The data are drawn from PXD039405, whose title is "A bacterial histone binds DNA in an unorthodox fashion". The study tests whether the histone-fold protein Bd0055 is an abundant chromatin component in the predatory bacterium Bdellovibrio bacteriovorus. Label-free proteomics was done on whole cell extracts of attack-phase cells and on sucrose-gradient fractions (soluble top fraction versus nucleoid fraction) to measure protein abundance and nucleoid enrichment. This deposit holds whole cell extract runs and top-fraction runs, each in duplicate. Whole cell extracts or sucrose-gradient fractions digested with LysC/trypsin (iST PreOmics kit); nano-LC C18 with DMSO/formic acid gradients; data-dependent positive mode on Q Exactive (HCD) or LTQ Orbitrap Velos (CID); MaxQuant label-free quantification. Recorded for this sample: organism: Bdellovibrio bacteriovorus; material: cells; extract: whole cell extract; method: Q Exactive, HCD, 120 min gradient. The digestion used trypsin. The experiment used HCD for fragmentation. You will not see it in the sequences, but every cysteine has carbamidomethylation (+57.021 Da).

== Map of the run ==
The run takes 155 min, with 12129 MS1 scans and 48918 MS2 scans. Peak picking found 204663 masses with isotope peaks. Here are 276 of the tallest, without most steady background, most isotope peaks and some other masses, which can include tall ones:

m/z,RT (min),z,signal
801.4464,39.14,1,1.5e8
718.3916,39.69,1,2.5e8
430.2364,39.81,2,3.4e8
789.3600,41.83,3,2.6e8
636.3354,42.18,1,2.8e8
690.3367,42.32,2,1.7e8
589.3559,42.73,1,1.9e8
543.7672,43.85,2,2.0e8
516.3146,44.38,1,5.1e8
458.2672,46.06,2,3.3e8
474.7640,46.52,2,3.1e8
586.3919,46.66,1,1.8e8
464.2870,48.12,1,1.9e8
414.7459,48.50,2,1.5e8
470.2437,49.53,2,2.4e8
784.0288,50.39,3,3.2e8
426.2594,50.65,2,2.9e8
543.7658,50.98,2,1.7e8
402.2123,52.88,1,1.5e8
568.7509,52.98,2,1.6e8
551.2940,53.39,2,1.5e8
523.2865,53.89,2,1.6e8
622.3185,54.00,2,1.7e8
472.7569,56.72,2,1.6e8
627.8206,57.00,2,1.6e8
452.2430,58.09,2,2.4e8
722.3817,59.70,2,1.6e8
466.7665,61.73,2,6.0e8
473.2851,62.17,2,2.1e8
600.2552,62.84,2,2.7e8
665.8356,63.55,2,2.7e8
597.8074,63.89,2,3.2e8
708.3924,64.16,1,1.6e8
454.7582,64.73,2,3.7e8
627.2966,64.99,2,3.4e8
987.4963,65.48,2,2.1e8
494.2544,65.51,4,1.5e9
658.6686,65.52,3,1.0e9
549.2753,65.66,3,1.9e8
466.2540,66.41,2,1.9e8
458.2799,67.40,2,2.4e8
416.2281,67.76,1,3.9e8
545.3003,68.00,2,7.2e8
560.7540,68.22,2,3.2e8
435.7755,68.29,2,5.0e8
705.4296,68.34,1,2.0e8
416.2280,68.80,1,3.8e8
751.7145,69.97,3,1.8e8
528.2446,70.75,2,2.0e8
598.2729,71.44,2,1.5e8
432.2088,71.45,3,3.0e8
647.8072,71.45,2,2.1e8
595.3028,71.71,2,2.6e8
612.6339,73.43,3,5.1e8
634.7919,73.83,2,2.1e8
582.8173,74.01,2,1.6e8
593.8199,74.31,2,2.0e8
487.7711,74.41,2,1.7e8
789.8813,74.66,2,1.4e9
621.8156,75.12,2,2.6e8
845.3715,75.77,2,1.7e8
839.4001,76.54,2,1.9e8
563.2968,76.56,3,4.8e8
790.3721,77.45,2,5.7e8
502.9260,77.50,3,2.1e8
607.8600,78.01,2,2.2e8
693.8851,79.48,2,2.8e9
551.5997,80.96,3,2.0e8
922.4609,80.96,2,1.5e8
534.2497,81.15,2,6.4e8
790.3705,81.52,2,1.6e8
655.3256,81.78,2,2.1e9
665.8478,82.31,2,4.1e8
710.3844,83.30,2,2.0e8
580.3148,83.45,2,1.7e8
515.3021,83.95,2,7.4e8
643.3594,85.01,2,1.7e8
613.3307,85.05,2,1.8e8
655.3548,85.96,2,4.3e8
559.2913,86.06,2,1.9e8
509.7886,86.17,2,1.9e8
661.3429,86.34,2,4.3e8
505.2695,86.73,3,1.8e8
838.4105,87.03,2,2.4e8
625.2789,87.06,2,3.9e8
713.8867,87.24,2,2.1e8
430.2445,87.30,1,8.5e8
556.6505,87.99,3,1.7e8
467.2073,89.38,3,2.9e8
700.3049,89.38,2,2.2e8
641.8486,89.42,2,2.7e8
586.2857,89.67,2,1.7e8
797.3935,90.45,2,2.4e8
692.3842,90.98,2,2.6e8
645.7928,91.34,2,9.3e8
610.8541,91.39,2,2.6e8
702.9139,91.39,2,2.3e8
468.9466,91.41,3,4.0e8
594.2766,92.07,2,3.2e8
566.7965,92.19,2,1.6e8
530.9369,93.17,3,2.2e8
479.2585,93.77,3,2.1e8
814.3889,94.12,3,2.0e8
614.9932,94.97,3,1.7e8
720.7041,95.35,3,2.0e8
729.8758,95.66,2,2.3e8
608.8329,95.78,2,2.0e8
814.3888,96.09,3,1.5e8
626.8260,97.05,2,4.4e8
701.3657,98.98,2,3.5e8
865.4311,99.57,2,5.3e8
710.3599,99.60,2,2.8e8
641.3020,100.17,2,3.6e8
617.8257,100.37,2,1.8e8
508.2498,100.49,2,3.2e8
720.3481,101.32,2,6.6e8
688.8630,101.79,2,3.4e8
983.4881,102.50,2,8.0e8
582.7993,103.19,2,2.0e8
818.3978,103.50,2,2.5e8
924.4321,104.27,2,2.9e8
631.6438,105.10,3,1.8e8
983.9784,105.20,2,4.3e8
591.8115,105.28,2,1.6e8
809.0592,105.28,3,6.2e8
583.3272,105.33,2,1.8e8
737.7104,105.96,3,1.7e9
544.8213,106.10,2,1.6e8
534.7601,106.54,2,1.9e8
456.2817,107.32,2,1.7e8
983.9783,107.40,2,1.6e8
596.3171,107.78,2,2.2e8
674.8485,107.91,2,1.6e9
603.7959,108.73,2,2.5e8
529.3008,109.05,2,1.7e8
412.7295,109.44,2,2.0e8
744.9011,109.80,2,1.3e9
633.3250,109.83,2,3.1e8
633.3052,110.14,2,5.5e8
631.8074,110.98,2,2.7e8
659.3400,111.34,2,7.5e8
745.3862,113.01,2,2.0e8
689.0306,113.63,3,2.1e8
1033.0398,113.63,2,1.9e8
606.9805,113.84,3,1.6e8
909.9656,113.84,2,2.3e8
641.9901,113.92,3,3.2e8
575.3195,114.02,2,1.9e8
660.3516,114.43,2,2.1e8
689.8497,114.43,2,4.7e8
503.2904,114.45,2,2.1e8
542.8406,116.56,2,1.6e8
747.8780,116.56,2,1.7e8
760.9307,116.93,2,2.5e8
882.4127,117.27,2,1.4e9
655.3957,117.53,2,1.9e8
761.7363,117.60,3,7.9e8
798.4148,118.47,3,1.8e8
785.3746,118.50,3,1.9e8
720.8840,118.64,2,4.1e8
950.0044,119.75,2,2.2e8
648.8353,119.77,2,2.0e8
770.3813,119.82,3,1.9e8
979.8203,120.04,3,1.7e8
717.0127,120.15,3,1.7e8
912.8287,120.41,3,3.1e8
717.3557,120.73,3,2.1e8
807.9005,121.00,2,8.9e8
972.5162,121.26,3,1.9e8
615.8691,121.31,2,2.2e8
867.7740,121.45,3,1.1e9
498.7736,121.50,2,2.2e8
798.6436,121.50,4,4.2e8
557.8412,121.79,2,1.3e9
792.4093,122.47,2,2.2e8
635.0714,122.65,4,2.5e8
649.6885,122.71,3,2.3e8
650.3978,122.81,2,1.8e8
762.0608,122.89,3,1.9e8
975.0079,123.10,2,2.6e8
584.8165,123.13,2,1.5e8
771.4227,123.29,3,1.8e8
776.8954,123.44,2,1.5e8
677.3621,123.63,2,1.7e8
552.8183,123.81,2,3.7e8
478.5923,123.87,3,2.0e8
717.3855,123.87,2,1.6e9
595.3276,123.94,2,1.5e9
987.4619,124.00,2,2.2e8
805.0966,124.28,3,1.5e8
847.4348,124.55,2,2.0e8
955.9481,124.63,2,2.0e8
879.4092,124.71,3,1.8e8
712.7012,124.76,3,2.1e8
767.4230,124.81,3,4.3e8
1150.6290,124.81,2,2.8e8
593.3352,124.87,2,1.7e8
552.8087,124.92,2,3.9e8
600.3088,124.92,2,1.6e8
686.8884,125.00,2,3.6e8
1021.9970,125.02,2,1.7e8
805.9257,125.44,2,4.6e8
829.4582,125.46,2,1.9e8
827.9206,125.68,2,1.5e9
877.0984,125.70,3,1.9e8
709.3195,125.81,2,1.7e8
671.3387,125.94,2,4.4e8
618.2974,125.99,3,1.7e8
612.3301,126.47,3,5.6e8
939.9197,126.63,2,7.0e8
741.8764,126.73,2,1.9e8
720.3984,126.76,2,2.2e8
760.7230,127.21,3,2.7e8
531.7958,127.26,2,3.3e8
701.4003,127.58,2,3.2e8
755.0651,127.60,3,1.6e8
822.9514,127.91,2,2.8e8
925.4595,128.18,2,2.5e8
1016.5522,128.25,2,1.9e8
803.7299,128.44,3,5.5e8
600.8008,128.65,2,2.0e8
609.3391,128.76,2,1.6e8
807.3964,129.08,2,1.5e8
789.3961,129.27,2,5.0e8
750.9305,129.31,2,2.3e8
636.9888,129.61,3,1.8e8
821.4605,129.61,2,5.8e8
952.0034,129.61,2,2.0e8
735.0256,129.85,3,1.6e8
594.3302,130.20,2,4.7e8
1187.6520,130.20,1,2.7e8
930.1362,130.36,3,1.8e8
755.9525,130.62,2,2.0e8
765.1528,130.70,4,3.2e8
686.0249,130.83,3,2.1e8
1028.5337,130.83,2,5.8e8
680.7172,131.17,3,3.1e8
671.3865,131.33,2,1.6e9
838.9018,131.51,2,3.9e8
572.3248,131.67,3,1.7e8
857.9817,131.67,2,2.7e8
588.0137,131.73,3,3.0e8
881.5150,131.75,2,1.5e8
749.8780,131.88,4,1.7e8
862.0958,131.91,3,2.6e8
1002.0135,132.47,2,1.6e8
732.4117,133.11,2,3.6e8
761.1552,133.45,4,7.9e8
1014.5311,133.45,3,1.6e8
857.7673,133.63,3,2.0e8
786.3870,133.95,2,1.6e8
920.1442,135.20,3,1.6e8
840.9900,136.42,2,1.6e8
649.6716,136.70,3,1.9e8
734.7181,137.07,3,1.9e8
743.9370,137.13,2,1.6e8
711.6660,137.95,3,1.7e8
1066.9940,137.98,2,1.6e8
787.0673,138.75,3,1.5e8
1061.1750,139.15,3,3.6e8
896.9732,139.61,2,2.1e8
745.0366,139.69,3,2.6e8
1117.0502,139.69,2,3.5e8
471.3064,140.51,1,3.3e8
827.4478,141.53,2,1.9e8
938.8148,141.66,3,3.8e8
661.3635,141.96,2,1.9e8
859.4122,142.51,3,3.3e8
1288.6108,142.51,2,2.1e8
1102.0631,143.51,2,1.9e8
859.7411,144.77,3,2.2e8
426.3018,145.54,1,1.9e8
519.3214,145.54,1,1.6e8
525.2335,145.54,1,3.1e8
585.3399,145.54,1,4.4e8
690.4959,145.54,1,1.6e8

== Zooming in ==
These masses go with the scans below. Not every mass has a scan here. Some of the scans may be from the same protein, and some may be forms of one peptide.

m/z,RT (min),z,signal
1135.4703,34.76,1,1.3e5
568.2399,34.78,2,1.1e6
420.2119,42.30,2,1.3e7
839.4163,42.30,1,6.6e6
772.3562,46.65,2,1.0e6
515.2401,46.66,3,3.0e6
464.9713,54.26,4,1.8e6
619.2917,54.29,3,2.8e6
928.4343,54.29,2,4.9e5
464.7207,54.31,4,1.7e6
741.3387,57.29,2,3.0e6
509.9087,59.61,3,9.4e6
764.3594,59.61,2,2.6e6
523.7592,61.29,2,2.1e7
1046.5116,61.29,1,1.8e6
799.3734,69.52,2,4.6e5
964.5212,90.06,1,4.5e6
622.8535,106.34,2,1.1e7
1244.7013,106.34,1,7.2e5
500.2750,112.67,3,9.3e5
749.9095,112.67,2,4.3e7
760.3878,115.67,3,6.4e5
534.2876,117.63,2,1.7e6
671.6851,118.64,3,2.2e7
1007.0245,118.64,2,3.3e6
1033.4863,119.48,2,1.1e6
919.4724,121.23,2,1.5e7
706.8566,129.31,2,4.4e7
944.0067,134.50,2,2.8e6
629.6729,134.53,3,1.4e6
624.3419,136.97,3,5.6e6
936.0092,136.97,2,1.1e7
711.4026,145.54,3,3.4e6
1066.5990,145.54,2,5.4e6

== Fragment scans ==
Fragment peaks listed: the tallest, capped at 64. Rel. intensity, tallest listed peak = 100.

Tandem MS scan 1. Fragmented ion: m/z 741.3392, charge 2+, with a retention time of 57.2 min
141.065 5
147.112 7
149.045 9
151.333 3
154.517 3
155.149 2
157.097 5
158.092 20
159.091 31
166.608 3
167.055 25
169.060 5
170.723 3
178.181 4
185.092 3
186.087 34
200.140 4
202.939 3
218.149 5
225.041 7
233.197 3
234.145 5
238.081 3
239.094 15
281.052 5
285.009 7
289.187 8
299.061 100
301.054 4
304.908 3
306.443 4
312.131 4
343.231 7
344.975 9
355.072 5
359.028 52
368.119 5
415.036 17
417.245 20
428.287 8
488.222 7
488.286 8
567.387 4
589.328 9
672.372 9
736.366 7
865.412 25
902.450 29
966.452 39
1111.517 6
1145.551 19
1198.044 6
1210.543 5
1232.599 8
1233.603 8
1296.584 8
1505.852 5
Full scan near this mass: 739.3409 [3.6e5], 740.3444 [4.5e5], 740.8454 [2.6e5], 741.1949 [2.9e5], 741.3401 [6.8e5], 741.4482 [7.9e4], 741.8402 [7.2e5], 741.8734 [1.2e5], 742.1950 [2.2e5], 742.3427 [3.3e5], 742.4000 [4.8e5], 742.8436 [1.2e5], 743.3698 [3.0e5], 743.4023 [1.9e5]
Sequence: NASGWTEM[+15.9949]TAGAAAK [secure]
Protein: NADH dehydrogenase I chain G (nuoG, Q6MIR8)
Assigned peaks: 147.112: y1, 158.092: a2, 159.091: imm. W, 169.060: b2-NH3, 186.087: b2, 200.140: y2-H2O, 218.149: y2, 289.187: y3, 312.131: b4-H2O, 417.245: y5, 488.286: y6, 589.328: y7, 736.366: y8, 865.412: y9, 902.450: y10-CH4SO, 966.452: y10, 1145.551: y12-CH4SO, 1296.584: y13

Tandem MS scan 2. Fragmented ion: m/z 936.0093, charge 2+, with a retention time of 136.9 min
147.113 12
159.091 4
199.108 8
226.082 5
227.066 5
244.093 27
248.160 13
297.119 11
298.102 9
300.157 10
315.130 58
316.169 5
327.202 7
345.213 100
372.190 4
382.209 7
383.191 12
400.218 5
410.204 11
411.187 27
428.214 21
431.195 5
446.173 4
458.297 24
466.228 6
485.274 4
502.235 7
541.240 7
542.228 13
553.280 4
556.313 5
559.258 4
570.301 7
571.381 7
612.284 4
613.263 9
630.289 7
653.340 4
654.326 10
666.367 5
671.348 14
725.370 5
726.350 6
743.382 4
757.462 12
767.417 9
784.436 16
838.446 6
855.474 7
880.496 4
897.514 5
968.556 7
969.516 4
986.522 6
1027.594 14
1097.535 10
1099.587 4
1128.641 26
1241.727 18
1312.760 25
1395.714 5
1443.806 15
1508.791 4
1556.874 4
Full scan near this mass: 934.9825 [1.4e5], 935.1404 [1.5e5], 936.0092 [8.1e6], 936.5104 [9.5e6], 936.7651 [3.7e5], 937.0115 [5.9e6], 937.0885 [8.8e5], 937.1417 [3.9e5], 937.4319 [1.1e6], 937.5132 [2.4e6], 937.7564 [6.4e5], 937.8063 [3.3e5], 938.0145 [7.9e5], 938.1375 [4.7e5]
Sequence: QDALMALTGNVWLIPTK [secure]
Protein: NADH dehydrogenase I chain G (nuoG, Q6MIR8)
Assigned peaks: 147.113: y1, 159.091: imm. W, 199.108: PT internal, 226.082: b2-H2O, 227.066: b2-NH3, 244.093: b2, 248.160: y2, 297.119: b3-H2O, 298.102: b3-NH3, 300.157: DAL internal, 315.130: b3, 316.169: ALM internal, 327.202: y3-H2O, 345.213: y3, 372.190: TGNV internal, 400.218: a4, 410.204: b4-H2O, 411.187: b4-NH3, 428.214: b4, 431.195: DALM internal, 458.297: y4, 541.240: b5-H2O, 542.228: b5-NH3, 556.313: y10-NH3 2+, 559.258: b5, 571.381: y5, 612.284: b6-H2O, 613.263: b6-NH3, 630.289: b6, 725.370: b7-H2O, 726.350: b7-NH3, 743.382: b7, 757.462: y6, 1027.594: y9, 1097.535: b11-NH3, 1128.641: y10, 1241.727: y11, 1312.760: y12, 1395.714: b13-H2O, 1443.806: y13, 1508.791: b14-H2O, 1556.874: y14

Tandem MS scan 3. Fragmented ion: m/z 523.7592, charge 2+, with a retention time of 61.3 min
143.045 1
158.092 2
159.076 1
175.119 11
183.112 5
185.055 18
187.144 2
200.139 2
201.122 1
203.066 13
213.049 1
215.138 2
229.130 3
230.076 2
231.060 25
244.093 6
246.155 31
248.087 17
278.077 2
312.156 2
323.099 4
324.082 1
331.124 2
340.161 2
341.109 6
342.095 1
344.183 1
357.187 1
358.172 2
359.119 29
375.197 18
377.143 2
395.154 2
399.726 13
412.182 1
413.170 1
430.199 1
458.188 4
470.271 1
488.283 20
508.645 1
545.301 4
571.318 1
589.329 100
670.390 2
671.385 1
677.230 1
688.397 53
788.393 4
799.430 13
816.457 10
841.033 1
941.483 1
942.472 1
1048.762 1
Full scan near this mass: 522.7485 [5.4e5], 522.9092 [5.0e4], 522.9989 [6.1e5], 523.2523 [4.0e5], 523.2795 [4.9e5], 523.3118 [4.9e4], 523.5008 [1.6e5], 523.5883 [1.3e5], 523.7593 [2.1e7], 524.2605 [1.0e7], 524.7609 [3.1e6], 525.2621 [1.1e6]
Sequence: DDQVTLEAR [secure]
Protein: NADH dehydrogenase I chain G (nuoG, Q6MIR8)
Assigned peaks: 158.092: y1-NH3, 175.119: y1, 183.112: VT-H2O internal, 187.144: TL-CO internal, 201.122: VT internal, 203.066: a2, 213.049: b2-H2O, 215.138: TL internal, 229.130: y2-NH3, 231.060: b2, 244.093: DQ internal, 246.155: y2, 331.124: a3, 341.109: b3-H2O, 342.095: b3-NH3, 344.183: TLE internal, 357.187: y3-H2O, 358.172: y3-NH3, 359.119: b3, 375.197: y3, 399.726: y7-H2O 2+, 458.188: b4, 470.271: y4-H2O, 488.283: y4, 571.318: y5-H2O, 589.329: y5, 670.390: y6-H2O, 688.397: y6, 799.430: y7-NH3, 816.457: y7

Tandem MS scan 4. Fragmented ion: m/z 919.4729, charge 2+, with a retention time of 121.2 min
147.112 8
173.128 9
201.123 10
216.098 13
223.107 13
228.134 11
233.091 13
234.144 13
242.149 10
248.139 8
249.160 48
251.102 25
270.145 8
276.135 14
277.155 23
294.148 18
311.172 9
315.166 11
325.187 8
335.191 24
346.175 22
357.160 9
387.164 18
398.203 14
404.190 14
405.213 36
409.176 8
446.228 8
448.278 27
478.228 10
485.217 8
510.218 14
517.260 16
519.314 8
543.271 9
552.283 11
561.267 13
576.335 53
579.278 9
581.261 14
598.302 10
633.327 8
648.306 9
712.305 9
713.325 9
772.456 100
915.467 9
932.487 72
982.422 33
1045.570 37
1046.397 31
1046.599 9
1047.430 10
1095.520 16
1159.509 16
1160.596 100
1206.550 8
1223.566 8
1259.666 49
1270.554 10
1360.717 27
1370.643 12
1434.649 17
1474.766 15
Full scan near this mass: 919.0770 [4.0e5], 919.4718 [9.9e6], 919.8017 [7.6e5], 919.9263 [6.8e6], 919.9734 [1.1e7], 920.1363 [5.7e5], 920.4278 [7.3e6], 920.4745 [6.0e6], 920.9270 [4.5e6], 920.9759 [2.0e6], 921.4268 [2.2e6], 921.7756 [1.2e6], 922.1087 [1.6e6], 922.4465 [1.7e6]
Sequence: YSLNTVDICPVGALTSK [secure]
Protein: NADH dehydrogenase I chain G (nuoG, Q6MIR8)
Assigned peaks: 147.112: y1, 173.128: SL-CO internal, 201.123: SL internal, 216.098: NT internal, 223.107: a2, 228.134: LN internal, 233.091: b2-H2O, 234.144: y2, 242.149: GAL internal, 251.102: b2, 315.166: SLN internal, 325.187: PVGA internal, 335.191: y3, 346.175: b3-H2O, 357.160: CPV internal, 448.278: y4, 478.228: b4, 519.314: y5, 561.267: b5-H2O, 576.335: y6, 579.278: b5, 772.456: y8, 915.467: y9-NH3, 932.487: y9, 1045.570: y10, 1160.596: y11, 1259.666: y12, 1360.717: y13, 1474.766: y14
Further peaks fit a co-eluting peptide: YIQFQIGNYMATDM[+15.9949]K (2+), giving 277.155: b2, 294.148: y2, 405.213: b3, 409.176: y3, 510.218: y4, 552.283: b4, 581.261: y5, 1159.509: y10

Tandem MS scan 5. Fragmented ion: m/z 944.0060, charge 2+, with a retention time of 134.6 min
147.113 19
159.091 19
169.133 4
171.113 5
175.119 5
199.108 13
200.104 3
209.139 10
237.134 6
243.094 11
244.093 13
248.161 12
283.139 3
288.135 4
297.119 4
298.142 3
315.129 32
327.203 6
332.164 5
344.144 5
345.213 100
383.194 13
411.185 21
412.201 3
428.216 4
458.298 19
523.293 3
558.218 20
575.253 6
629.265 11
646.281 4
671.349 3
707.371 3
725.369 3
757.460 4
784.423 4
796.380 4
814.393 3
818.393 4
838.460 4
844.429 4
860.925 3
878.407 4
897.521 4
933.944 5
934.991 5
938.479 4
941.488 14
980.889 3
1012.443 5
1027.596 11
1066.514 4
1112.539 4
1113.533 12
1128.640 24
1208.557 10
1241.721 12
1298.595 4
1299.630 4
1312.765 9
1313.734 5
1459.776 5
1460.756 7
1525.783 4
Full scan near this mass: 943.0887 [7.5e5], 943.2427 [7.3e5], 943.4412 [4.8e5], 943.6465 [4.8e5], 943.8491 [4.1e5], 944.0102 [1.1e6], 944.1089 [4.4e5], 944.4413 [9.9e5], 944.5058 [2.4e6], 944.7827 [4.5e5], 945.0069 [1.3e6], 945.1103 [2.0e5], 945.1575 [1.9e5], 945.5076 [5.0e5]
Against scan 2, the neutral mass is about 15.99 Da heavier. Recurring here: that scan's y2, y3, y4, y6, y9, y10, y11 and y12. Shifted by that mass: scan 2's b5 to 575.253, b6 to 646.281.
Sequence: QDALM[+15.9949]ALTGNVWLIPTK [secure]
Protein: NADH dehydrogenase I chain G (nuoG, Q6MIR8)
Assigned peaks: 147.113: y1, 159.091: imm. W, 171.113: PT-CO internal, 199.108: PT internal, 244.093: b2, 248.161: y2, 297.119: b3-H2O, 315.129: b3, 327.203: y3-H2O, 332.164: ALM[+15.9949] internal, 345.213: y3, 411.185: b4-NH3, 428.216: b4, 458.298: y4, 558.218: b5-NH3, 575.253: b5, 629.265: b6-NH3, 646.281: b6, 757.460: y6, 934.991: precursor-H2O 2+, 1027.596: y9, 1112.539: b11-H2O, 1113.533: b11-NH3, 1128.640: y10, 1241.721: y11, 1312.765: y12, 1525.783: b14-NH3

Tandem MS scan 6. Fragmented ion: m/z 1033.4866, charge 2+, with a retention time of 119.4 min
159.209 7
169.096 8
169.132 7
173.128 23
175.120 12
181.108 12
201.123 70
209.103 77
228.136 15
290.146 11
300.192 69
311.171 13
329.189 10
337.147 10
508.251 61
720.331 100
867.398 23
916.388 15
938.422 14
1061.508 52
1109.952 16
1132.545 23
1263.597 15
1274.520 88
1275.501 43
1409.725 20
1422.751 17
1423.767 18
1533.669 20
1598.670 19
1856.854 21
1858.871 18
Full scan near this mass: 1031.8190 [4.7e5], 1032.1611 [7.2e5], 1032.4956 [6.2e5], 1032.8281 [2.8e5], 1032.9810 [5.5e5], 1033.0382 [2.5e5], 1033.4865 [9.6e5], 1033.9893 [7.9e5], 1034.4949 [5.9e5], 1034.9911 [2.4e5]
Sequence: TVVVAGPENM[+15.9949]NAFPDFADR [probable]
Protein: NADH dehydrogenase I chain G (nuoG, Q6MIR8)
Assigned peaks: 173.128: a2, 175.120: y1, 201.123: b2, 228.136: VAG internal, 290.146: y2, 300.192: b3, 508.251: y4, 720.331: y6, 867.398: y7

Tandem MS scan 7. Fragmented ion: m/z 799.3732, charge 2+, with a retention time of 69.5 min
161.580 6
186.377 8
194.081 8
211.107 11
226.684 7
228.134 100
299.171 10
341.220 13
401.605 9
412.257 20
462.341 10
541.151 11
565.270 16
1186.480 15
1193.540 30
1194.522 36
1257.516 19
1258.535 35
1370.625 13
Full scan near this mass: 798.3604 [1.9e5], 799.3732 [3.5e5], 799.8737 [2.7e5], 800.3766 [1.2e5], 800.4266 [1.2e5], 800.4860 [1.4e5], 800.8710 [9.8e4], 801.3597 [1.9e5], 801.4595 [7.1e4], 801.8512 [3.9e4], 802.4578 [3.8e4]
Sequence: VQIACNTM[+15.9949]VTEGMK [probable]
Protein: NADH dehydrogenase I chain G (nuoG, Q6MIR8)
Assigned peaks: 211.107: b2-NH3, 228.134: b2, 341.220: b3, 412.257: b4, 565.270: y5, 1186.480: y10, 1193.540: y11-CH4SO, 1257.516: y11, 1370.625: y12

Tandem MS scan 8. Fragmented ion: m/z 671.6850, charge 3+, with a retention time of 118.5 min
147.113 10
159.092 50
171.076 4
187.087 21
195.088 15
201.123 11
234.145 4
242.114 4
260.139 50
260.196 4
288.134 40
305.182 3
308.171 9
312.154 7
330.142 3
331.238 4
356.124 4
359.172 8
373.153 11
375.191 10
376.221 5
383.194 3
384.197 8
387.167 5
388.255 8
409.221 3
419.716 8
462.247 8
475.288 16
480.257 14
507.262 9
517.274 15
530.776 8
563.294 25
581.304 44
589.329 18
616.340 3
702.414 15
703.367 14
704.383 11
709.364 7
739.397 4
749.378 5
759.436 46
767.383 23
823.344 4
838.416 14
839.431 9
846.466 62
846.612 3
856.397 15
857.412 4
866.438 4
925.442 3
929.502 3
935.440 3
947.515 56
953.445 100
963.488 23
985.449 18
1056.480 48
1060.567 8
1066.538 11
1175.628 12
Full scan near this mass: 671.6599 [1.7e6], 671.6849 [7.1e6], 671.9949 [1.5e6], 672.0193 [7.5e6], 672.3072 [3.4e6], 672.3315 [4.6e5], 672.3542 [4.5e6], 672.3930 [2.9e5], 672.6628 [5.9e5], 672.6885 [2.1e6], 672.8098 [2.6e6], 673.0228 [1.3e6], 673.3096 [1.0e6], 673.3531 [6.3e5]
Sequence: HGITATWADLTSGLNSGAIK [secure]
Protein: NADH dehydrogenase I chain G (nuoG, Q6MIR8)
Assigned peaks: 147.113: y1, 159.092: imm. W, 195.088: b2, 260.139: TW-CO internal, 260.196: y2, 288.134: TW internal, 308.171: b3, 330.142: NSGA internal, 331.238: y3, 359.172: ATW internal, 373.153: WAD internal, 375.191: b7-H2O 2+, 384.197: b7 2+, 388.255: y4, 409.221: b4, 419.716: b8 2+, 462.247: b5-H2O, 475.288: y5, 480.257: b5, 563.294: b6-H2O, 581.304: b6, 589.329: y6, 702.414: y7, 749.378: b7-H2O, 759.436: y8, 767.383: b7, 838.416: b8, 846.466: y9, 929.502: y10-H2O, 935.440: b9-H2O, 947.515: y10, 953.445: b9, 1066.538: b10, 1175.628: y12

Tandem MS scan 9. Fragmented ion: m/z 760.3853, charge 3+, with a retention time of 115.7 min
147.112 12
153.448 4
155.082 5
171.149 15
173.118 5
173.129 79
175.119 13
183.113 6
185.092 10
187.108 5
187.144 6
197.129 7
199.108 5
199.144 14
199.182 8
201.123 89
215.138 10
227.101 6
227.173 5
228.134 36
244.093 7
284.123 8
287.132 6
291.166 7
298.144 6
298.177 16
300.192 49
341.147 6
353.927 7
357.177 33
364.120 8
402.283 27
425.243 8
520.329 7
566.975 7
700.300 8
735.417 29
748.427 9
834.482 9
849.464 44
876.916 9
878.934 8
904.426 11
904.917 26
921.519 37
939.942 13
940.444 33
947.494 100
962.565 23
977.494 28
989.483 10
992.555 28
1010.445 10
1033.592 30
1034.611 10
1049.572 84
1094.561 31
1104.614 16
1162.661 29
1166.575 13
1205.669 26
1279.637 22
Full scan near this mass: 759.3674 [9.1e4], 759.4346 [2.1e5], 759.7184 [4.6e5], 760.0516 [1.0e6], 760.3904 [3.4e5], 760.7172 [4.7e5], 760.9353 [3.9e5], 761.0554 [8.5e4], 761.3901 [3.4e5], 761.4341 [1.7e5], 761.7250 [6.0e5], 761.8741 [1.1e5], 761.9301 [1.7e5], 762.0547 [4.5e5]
Sequence: TVVVAGPENMNAFPDFADRVK isolated at M+2 [secure]
Protein: NADH dehydrogenase I chain G (nuoG, Q6MIR8)
Assigned peaks: 147.112: y1, 173.129: a2, 183.113: b2-H2O, 201.123: b2, 228.134: VAG internal, 284.123: GPE internal, 300.192: b3, 341.147: PEN internal, 402.283: y3, 735.417: y6, 904.426: y16 2+, 939.942: y17 2+, 940.444: y17 2+ M+1, 947.494: y8, 989.483: y18 2+, 1094.561: y9, 1279.637: y11

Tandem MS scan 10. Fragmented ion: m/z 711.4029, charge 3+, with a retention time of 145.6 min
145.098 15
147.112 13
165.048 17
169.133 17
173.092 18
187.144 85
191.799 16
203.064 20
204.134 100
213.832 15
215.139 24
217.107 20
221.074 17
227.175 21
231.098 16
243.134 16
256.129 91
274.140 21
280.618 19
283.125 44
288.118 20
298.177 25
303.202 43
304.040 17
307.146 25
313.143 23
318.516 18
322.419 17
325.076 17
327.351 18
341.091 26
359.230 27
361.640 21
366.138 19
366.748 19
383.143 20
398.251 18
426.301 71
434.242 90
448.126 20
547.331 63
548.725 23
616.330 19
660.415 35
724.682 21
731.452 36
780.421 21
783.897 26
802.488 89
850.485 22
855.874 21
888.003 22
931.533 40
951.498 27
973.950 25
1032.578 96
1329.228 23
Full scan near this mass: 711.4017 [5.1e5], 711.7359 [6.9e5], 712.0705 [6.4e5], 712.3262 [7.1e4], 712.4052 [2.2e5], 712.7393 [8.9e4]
Sequence: ATTIVSEALTLTEAALLMVGK [secure]
Protein: NADH dehydrogenase I chain G (nuoG, Q6MIR8)
Assigned peaks: 145.098: a2, 147.112: y1, 173.092: b2, 187.144: TI-CO internal, 204.134: y2, 215.139: TI internal, 227.175: LL internal, 231.098: TE internal, 256.129: b3-H2O, 274.140: b3, 288.118: SEA internal, 303.202: y3, 434.242: y4, 547.331: y5, 660.415: y6, 731.452: y7, 802.488: y8, 931.533: y9, 1032.578: y10

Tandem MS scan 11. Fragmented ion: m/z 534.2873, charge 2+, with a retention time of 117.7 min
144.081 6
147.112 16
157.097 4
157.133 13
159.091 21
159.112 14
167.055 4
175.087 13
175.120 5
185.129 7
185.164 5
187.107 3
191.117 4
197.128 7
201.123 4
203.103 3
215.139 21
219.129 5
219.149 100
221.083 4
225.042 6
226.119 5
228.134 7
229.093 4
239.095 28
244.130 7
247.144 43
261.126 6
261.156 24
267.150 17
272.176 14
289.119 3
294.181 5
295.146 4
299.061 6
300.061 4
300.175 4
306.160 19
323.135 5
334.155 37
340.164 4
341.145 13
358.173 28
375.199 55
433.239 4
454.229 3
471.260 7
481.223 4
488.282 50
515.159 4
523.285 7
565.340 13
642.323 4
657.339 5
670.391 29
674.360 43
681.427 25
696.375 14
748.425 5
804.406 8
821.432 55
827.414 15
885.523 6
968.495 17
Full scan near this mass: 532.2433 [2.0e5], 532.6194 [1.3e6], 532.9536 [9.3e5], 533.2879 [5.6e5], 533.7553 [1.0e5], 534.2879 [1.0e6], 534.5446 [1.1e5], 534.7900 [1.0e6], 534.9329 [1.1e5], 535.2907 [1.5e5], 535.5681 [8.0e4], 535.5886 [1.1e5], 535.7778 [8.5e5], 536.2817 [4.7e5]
Sequence: VFFWINNK [secure]
Protein: NADH dehydrogenase I chain G (nuoG, Q6MIR8)
Assigned peaks: 147.112: y1, 159.091: imm. W, 219.149: a2, 228.134: IN internal, 229.093: NN internal, 244.130: y2-NH3, 247.144: b2, 261.156: y2, 267.150: FF-CO internal, 295.146: FF internal, 306.160: FW-CO internal, 334.155: FW internal, 358.173: y3-NH3, 375.199: y3, 471.260: y4-NH3, 481.223: FFW internal, 488.282: y4, 657.339: y5-NH3, 674.360: y5, 804.406: y6-NH3, 821.432: y6, 968.495: y7

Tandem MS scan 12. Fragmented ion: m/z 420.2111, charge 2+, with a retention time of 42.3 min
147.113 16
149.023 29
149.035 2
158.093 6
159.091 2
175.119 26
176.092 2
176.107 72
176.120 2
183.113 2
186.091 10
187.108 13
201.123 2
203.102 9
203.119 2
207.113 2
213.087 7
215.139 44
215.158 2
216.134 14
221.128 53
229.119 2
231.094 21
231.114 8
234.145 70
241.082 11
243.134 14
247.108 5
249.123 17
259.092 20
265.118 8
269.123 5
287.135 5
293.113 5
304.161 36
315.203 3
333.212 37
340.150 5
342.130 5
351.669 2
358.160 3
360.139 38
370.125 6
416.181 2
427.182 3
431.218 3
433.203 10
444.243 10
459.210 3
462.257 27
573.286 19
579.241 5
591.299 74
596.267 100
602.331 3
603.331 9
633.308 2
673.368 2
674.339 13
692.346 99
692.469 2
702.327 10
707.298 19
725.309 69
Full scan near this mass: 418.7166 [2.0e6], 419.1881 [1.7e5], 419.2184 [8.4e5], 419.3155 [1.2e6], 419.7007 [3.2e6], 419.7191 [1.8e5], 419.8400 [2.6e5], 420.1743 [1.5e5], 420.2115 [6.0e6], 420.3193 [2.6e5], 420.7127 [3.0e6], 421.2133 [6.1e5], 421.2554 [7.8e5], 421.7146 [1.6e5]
Sequence: FTEEVSK [secure]
Protein: NADH dehydrogenase I chain G (nuoG, Q6MIR8)
Assigned peaks: 147.113: y1, 187.108: VS internal, 201.123: EV-CO internal, 216.134: y2-H2O, 221.128: a2, 229.119: EV internal, 231.114: b2-H2O, 234.145: y2, 241.082: EE-H2O internal, 249.123: b2, 259.092: EE internal, 315.203: y3-H2O, 333.212: y3, 340.150: EEV-H2O internal, 342.130: TEE-H2O internal, 358.160: EEV internal, 360.139: TEE internal, 444.243: y4-H2O, 459.210: TEEV internal, 462.257: y4, 573.286: y5-H2O, 591.299: y5, 674.339: y6-H2O, 692.346: y6

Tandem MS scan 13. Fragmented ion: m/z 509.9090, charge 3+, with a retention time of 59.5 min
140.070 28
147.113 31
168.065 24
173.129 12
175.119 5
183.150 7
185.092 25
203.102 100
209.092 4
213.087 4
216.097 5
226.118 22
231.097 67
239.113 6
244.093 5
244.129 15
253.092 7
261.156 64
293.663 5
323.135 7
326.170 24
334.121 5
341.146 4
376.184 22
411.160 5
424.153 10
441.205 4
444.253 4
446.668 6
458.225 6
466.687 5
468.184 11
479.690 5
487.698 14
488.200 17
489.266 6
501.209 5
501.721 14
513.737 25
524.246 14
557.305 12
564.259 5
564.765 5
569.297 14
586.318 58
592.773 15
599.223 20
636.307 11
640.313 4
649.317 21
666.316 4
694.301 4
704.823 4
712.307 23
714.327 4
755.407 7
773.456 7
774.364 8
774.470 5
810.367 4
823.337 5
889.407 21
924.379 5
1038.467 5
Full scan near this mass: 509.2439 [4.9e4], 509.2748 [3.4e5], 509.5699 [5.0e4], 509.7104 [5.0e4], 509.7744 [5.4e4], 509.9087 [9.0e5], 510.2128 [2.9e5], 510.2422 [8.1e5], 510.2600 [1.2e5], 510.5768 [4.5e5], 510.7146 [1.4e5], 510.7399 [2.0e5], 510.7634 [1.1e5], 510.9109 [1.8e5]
Sequence: TEIGTHDGMPLDNK [secure]
Protein: NADH dehydrogenase I chain G (nuoG, Q6MIR8)
Assigned peaks: 147.113: y1, 203.102: a2, 213.087: b2-H2O, 231.097: b2, 239.113: TH internal, 244.129: y2-NH3, 253.092: HD internal, 261.156: y2, 293.663: y5 2+, 326.170: b3-H2O, 376.184: y3, 411.160: GTHD internal, 489.266: y4, 513.737: y9 2+, 564.259: y10 2+, 564.765: y10 2+ M+1, 569.297: y5-NH3, 586.318: y5, 592.773: y11 2+, 640.313: y12-H2O 2+, 649.317: y12 2+, 704.823: y13-H2O 2+, 889.407: y8, 924.379: b9-H2O

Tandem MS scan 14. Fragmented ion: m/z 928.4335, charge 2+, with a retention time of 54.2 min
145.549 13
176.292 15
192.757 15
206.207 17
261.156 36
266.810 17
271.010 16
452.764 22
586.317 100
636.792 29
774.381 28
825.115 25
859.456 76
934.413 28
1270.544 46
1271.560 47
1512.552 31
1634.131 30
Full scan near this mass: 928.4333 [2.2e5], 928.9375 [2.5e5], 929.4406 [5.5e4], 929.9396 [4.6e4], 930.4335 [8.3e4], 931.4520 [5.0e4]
Sequence: GDRTEIGTHDGMPLDNK [uncertain]
Protein: NADH dehydrogenase I chain G (nuoG, Q6MIR8), if the peptide is right
Assigned peaks: 261.156: y2, 586.317: y5, 774.381: y7, 1270.544: b12

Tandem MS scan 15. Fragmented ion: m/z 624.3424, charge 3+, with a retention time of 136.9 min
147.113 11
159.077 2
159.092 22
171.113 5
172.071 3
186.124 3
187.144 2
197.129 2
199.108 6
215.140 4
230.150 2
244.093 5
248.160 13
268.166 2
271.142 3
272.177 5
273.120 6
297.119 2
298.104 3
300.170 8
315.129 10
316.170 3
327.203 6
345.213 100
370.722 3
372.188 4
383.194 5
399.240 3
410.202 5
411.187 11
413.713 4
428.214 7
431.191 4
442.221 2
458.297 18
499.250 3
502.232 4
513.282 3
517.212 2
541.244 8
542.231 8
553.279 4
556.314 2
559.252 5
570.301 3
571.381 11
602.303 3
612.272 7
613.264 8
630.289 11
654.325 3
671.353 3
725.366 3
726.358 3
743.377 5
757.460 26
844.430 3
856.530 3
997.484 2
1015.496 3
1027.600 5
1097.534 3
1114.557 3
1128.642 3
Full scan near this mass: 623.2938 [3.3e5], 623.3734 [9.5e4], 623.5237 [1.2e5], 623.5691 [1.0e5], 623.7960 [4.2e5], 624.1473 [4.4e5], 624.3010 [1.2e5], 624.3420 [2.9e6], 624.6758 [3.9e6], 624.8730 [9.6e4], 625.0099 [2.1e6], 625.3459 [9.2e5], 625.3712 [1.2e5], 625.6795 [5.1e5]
The same neutral mass as scan 2, in a different charge state and at about the same time. The peaks in common include scan 2's y1, y2, y3, y4, y5, y6, y9 and y10.
Sequence: QDALMALTGNVWLIPTK [secure]
Protein: NADH dehydrogenase I chain G (nuoG, Q6MIR8)
Assigned peaks: 147.113: y1, 159.077: TG internal, 159.092: imm. W, 171.113: PT-CO internal, 172.071: GN internal, 187.144: LT-CO internal, 197.129: LT-H2O internal, 199.108: PT internal, 215.140: LT internal, 230.150: y2-H2O, 244.093: b2, 248.160: y2, 271.142: GNV internal, 272.177: WL-CO internal, 273.120: TGN internal, 297.119: b3-H2O, 298.104: b3-NH3, 300.170: WL internal, 315.129: b3, 316.170: ALM internal, 327.203: y3-H2O, 345.213: y3, 370.722: y6-NH3 2+, 372.188: TGNV internal, 399.240: VWL internal, 410.202: b4-H2O, 411.187: b4-NH3, 428.214: b4, 458.297: y4, 513.282: NVWL internal, 541.244: b5-H2O, 542.231: b5-NH3, 556.314: y10-NH3 2+, 559.252: b5, 571.381: y5, 613.264: b6-NH3, 630.289: b6, 725.366: b7-H2O, 743.377: b7, 757.460: y6, 844.430: b8, 856.530: y7, 997.484: b10-H2O, 1015.496: b10, 1027.600: y9, 1097.534: b11-NH3, 1114.557: b11, 1128.642: y10

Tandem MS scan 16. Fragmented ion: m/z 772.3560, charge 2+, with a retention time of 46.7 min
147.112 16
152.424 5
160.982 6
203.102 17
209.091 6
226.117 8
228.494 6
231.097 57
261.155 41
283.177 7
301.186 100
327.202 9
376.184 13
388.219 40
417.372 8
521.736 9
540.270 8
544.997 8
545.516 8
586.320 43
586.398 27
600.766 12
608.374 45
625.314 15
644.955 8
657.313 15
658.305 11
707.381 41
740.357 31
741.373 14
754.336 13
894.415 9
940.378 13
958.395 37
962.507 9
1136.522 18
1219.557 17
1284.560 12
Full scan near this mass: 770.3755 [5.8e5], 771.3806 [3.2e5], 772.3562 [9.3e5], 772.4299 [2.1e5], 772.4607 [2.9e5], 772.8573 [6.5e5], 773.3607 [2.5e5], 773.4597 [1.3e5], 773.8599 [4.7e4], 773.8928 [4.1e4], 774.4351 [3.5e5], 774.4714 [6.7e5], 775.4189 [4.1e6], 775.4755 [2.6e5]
Relative to scan 13, this peptide measures about 15.99 Da heavier. Shared peaks include scan 13's b2, y1, y2, y3 and y5. Moved by the same mass, divided by the ion's charge: that scan's y9 2+ to 521.736, y11 2+ to 600.766, y12 2+ to 657.313.
Sequence: TEIGTHDGM[+15.9949]PLDNK [secure]
Protein: NADH dehydrogenase I chain G (nuoG, Q6MIR8)
Assigned peaks: 147.112: y1, 203.102: a2, 231.097: b2, 261.155: y2, 376.184: y3, 521.736: y9 2+, 586.320: y5, 600.766: y11 2+, 625.314: y12-CH4SO 2+, 657.313: y12 2+, 740.357: precursor-CH4SO 2+, 754.336: b7, 940.378: b9-H2O, 958.395: b9, 1219.557: b12-CH4SO

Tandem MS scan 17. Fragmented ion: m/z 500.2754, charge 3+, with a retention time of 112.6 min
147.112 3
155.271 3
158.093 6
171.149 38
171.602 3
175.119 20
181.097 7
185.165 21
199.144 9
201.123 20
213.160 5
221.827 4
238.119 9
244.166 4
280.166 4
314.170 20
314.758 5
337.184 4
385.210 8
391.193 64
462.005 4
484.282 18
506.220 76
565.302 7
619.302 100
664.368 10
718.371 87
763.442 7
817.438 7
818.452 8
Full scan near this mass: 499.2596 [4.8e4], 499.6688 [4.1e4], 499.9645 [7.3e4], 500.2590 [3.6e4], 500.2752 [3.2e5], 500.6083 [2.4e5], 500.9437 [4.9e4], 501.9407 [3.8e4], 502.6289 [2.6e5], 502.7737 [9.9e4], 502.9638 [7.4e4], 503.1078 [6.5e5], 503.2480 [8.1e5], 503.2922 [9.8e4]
Sequence: VVDLGPTVVLDSER [secure]
Protein: NADH dehydrogenase I chain G (nuoG, Q6MIR8)
Assigned peaks: 158.093: y1-NH3, 171.149: a2, 175.119: y1, 185.165: VL-CO internal, 199.144: b2, 201.123: TV internal, 213.160: VL internal, 314.170: b3, 385.210: VDLG internal, 391.193: y3, 506.220: y4, 619.302: y5, 664.368: b7-H2O, 718.371: y6, 817.438: y7

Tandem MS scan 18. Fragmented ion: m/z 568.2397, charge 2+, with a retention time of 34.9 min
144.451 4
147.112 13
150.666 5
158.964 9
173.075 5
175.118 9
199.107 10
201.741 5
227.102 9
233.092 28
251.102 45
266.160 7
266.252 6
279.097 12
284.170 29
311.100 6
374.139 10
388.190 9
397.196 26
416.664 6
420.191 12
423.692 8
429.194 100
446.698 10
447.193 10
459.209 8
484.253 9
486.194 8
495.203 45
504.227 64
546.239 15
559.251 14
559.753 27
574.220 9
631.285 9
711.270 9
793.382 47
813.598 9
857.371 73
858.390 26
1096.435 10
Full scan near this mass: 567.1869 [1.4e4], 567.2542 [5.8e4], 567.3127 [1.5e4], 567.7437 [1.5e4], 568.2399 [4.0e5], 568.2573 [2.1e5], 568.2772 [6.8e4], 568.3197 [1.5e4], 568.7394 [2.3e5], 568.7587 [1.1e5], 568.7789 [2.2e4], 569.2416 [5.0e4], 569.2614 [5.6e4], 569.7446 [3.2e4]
Sequence: YDPEM[+15.9949]AEHK [secure]
Protein: NADH dehydrogenase I chain G (nuoG, Q6MIR8)
Assigned peaks: 147.112: y1, 251.102: a2, 266.160: y2-H2O, 279.097: b2, 284.170: y2, 374.139: PEM[+15.9949] internal, 397.196: y7-CH4SO 2+, 420.191: y7-H2O 2+, 429.194: y7 2+, 484.253: y4, 574.220: PEM[+15.9949]AE internal, 631.285: y5, 711.270: PEM[+15.9949]AEH internal, 793.382: y7-CH4SO, 857.371: y7

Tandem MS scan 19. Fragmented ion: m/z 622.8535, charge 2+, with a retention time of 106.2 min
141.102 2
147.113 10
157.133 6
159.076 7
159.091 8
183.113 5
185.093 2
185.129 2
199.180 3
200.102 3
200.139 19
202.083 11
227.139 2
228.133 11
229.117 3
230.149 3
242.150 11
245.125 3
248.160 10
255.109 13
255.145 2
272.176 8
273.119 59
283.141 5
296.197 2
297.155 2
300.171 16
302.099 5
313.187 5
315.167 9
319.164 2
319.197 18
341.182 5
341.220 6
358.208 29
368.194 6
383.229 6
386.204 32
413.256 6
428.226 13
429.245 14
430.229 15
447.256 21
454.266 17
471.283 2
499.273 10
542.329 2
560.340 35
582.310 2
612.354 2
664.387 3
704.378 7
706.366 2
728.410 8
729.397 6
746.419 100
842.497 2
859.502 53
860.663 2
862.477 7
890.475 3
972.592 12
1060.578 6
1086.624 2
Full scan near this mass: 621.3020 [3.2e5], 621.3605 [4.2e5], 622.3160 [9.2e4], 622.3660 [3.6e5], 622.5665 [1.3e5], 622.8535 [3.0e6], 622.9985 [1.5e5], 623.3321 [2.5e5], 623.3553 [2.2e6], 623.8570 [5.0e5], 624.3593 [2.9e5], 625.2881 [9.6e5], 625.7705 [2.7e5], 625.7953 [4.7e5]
Sequence: ASNLIWLQATK [secure]
Protein: NADH dehydrogenase I chain G (nuoG, Q6MIR8)
Assigned peaks: 147.113: y1, 159.076: b2, 159.091: imm. W, 200.102: QA internal, 200.139: NL-CO internal, 202.083: SN internal, 228.133: NL internal, 230.149: y2-H2O, 242.150: LQ internal, 245.125: a3, 248.160: y2, 255.109: b3-H2O, 272.176: IW-CO internal, 273.119: b3, 297.155: SNL-H2O internal, 300.171: IW internal, 313.187: LQA internal, 315.167: SNL internal, 319.197: y3, 341.220: NLI internal, 358.208: a4, 368.194: b4-H2O, 386.204: b4, 413.256: LIW internal, 428.226: WLQ internal, 429.245: y4-H2O, 430.229: y4-NH3, 447.256: y4, 542.329: y5-H2O, 560.340: y5, 728.410: y6-H2O, 729.397: y6-NH3, 746.419: y6, 859.502: y7, 972.592: y8, 1086.624: y9

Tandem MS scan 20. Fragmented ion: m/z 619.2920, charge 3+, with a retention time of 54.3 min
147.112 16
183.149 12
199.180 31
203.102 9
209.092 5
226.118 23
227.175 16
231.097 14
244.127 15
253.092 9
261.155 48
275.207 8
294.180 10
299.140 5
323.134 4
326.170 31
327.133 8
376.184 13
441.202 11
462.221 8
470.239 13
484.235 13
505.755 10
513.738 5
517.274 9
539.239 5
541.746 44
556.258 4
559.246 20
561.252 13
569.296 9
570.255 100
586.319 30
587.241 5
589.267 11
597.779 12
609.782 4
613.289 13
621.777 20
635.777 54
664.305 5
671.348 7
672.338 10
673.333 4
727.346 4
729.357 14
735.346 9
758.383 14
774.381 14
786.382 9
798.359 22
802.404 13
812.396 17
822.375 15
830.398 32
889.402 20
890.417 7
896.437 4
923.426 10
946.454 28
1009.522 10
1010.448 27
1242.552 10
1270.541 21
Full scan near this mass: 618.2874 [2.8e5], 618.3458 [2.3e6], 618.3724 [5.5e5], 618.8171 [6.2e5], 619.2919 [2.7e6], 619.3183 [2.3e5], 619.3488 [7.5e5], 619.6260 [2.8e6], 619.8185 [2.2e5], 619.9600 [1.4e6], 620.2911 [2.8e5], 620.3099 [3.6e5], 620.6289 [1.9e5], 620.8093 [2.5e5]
Against scan 13, the neutral mass is about 328.15 Da heavier. The peaks in common include scan 13's y1, y2, y3, y5, y8 and y9 2+. Moved by the same mass: that scan's b2 to 559.246 (b5 here).
Sequence: GDRTEIGTHDGMPLDNK [secure]
Protein: NADH dehydrogenase I chain G (nuoG, Q6MIR8)
Assigned peaks: 147.112: y1, 203.102: TE-CO internal, 231.097: TE internal, 244.127: y2-NH3, 253.092: HD internal, 261.155: y2, 326.170: PLD internal, 376.184: y3, 484.235: b9 2+, 513.738: y9 2+, 541.746: b10 2+, 559.246: b5, 561.252: b11-H2O 2+, 569.296: y5-NH3, 570.255: b11 2+, 586.319: y5, 613.289: precursor-H2O 3+, 635.777: b12 2+, 672.338: b6, 729.357: b7, 774.381: y7, 798.359: b15 2+, 802.404: a8, 812.396: b8-H2O, 830.398: b8, 889.402: y8, 1242.552: a12, 1270.541: b12
Further peaks fit a co-eluting peptide: LLSTSAM[+15.9949]EAAAR (2+), giving 227.175: b2, 517.274: y5, 664.305: y6, 735.346: y7, 822.375: y8, 923.426: y9

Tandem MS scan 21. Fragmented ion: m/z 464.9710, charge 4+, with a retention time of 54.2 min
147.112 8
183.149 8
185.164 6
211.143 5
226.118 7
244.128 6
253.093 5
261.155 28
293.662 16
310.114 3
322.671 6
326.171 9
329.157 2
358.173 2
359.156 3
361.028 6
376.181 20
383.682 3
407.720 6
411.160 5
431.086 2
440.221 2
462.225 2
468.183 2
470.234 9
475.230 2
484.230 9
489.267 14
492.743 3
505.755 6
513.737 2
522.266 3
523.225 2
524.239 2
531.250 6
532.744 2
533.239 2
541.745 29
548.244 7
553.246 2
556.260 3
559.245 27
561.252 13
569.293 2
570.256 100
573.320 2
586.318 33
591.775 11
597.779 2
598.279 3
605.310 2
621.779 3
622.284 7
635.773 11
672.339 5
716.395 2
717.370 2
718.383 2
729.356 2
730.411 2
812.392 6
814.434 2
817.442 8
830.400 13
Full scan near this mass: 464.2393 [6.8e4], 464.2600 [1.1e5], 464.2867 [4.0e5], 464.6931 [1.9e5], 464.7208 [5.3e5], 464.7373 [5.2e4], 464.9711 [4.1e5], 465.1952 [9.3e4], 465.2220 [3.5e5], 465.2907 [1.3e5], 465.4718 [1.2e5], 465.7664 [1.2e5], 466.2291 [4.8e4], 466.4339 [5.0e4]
Sequence: GDRTEIGTHDGMPLDNK isolated at M+1 [secure]
Protein: NADH dehydrogenase I chain G (nuoG, Q6MIR8)
Assigned peaks: 147.112: y1, 183.149: PL-CO internal, 211.143: PL internal, 244.128: y2-NH3, 253.093: HD internal, 261.155: y2, 293.662: y5 2+, 310.114: HDG internal, 326.171: PLD internal, 329.157: b3, 358.173: y3-H2O, 359.156: y3-NH3, 376.181: y3, 411.160: GTHD internal, 475.230: b9-H2O 2+, 484.230: b9 2+, 489.267: y4, 513.737: y9 2+, 531.250: a5, 532.744: b10-H2O 2+, 533.239: b10-NH3 2+, 541.745: b10 2+, 559.245: b5, 561.252: b11-H2O 2+, 569.293: y5-NH3, 570.256: b11 2+, 586.318: y5, 635.773: b12 2+, 672.339: b6, 729.356: b7, 812.392: b8-H2O, 830.400: b8

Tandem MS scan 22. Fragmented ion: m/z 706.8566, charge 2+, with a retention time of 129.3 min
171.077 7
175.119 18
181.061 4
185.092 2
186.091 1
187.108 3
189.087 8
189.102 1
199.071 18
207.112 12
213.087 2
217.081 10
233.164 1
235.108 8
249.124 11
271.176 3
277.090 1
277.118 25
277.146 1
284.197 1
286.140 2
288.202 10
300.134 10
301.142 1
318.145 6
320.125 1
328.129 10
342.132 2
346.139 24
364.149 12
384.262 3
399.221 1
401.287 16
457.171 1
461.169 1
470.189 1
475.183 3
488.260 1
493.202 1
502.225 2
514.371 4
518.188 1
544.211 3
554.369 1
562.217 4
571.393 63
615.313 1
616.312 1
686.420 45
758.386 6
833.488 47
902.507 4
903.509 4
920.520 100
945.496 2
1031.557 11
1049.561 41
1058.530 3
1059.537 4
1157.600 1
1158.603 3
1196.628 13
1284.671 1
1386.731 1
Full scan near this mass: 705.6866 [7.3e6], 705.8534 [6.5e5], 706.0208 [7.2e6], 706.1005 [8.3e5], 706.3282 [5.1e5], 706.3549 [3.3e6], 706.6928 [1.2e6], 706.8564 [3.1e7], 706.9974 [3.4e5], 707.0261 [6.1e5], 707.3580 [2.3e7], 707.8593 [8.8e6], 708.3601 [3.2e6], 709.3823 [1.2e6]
Sequence: ESFESFDGLLLR [secure]
Protein: NADH dehydrogenase I chain G (nuoG, Q6MIR8)
Assigned peaks: 175.119: y1, 189.087: a2, 199.071: b2-H2O, 207.112: SF-CO internal, 217.081: b2, 235.108: SF internal, 249.124: FE-CO internal, 271.176: y2-NH3, 277.118: FE internal, 284.197: GLL internal, 286.140: DGL internal, 288.202: y2, 320.125: FDG internal, 346.139: b3-H2O, 364.149: b3, 384.262: y3-NH3, 399.221: DGLL internal, 401.287: y3, 475.183: b4-H2O, 514.371: y4, 554.369: y5-NH3, 562.217: b5-H2O, 571.393: y5, 686.420: y6, 833.488: y7, 902.507: y8-H2O, 903.509: y8-H2O M+1, 920.520: y8, 1031.557: y9-H2O, 1049.561: y9, 1196.628: y10

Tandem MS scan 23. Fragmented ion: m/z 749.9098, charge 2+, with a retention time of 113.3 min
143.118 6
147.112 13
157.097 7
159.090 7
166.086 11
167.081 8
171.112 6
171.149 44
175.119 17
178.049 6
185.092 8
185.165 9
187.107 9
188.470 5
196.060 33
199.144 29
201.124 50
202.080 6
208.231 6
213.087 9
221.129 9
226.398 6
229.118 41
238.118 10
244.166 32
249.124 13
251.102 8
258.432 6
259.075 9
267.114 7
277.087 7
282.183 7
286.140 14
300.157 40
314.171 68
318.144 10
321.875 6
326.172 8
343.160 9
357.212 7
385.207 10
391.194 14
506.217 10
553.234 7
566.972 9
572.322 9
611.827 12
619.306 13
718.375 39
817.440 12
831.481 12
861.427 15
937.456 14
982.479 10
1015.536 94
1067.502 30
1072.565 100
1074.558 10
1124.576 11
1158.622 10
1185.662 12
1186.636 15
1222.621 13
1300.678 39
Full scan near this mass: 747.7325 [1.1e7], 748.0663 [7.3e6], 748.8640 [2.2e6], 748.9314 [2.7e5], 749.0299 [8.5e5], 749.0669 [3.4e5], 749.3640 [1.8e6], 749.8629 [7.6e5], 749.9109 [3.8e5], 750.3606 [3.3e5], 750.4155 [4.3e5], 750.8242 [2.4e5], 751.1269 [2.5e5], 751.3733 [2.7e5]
The same neutral mass as scan 17, in a different charge state. Shared peaks include scan 17's b2, b3, y1, y3, y4, y5, y6 and y7.
Sequence: VVDLGPTVVLDSER [secure]
Protein: NADH dehydrogenase I chain G (nuoG, Q6MIR8)
Assigned peaks: 143.118: LG-CO internal, 171.112: LG internal, 171.149: a2, 175.119: y1, 199.144: b2, 201.124: TV internal, 229.118: DL internal, 286.140: DLG internal, 314.171: b3, 385.207: VDLG internal, 391.194: y3, 506.217: y4, 619.306: y5, 718.375: y6, 817.440: y7, 1015.536: y9, 1072.565: y10, 1300.678: y12

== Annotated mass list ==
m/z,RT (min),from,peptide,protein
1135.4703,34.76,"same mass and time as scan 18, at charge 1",YDPEM[+15.9949]AEHK,nuoG
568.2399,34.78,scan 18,YDPEM[+15.9949]AEHK,nuoG
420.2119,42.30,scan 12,FTEEVSK,nuoG
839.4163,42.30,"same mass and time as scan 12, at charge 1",FTEEVSK,nuoG
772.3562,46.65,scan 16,TEIGTHDGM[+15.9949]PLDNK,nuoG
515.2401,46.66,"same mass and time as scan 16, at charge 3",TEIGTHDGM[+15.9949]PLDNK,nuoG
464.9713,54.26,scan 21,GDRTEIGTHDGMPLDNK isolated at M+1,nuoG
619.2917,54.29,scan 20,GDRTEIGTHDGMPLDNK,nuoG
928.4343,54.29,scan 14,GDRTEIGTHDGMPLDNK (uncertain),"nuoG, if the peptide is right"
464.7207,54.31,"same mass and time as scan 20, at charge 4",GDRTEIGTHDGMPLDNK,nuoG
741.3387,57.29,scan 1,NASGWTEM[+15.9949]TAGAAAK,nuoG
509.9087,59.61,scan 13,TEIGTHDGMPLDNK,nuoG
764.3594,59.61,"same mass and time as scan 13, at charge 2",TEIGTHDGMPLDNK,nuoG
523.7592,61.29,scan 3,DDQVTLEAR,nuoG
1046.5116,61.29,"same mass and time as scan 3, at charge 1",DDQVTLEAR,nuoG
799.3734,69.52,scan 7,VQIACNTM[+15.9949]VTEGMK,nuoG
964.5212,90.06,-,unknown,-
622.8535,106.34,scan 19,ASNLIWLQATK,nuoG
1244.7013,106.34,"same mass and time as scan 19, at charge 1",ASNLIWLQATK,nuoG
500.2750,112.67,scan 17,VVDLGPTVVLDSER,nuoG
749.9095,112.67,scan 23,VVDLGPTVVLDSER,nuoG
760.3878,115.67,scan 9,TVVVAGPENMNAFPDFADRVK isolated at M+2,nuoG
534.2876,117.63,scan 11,VFFWINNK,nuoG
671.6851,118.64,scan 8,HGITATWADLTSGLNSGAIK,nuoG
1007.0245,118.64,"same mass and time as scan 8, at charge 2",HGITATWADLTSGLNSGAIK,nuoG
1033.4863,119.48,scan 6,TVVVAGPENM[+15.9949]NAFPDFADR,nuoG
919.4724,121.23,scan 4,YSLNTVDICPVGALTSK,nuoG
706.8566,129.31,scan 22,ESFESFDGLLLR,nuoG
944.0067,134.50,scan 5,QDALM[+15.9949]ALTGNVWLIPTK,nuoG
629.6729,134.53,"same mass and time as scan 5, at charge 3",QDALM[+15.9949]ALTGNVWLIPTK,nuoG
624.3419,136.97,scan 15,QDALMALTGNVWLIPTK,nuoG
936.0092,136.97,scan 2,QDALMALTGNVWLIPTK,nuoG
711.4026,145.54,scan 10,ATTIVSEALTLTEAALLMVGK,nuoG
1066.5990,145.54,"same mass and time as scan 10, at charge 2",ATTIVSEALTLTEAALLMVGK,nuoG

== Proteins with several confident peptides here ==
- Scans 1, 2, 3, 4, 5, 6, 7, 8, 9, 10, 11, 12, 13, 15, 16, 17, 18, 19, 20, 21, 22 and 23: 17 peptides of NADH dehydrogenase I chain G (nuoG, Q6MIR8). These scans cover residues 36-49, 97-105, 111-124, 134-140, 150-183, 259-273, 316-335, 352-392, 397-424, 446-466 and 484-492 of its 504 residues. Scan 14 may belong here too.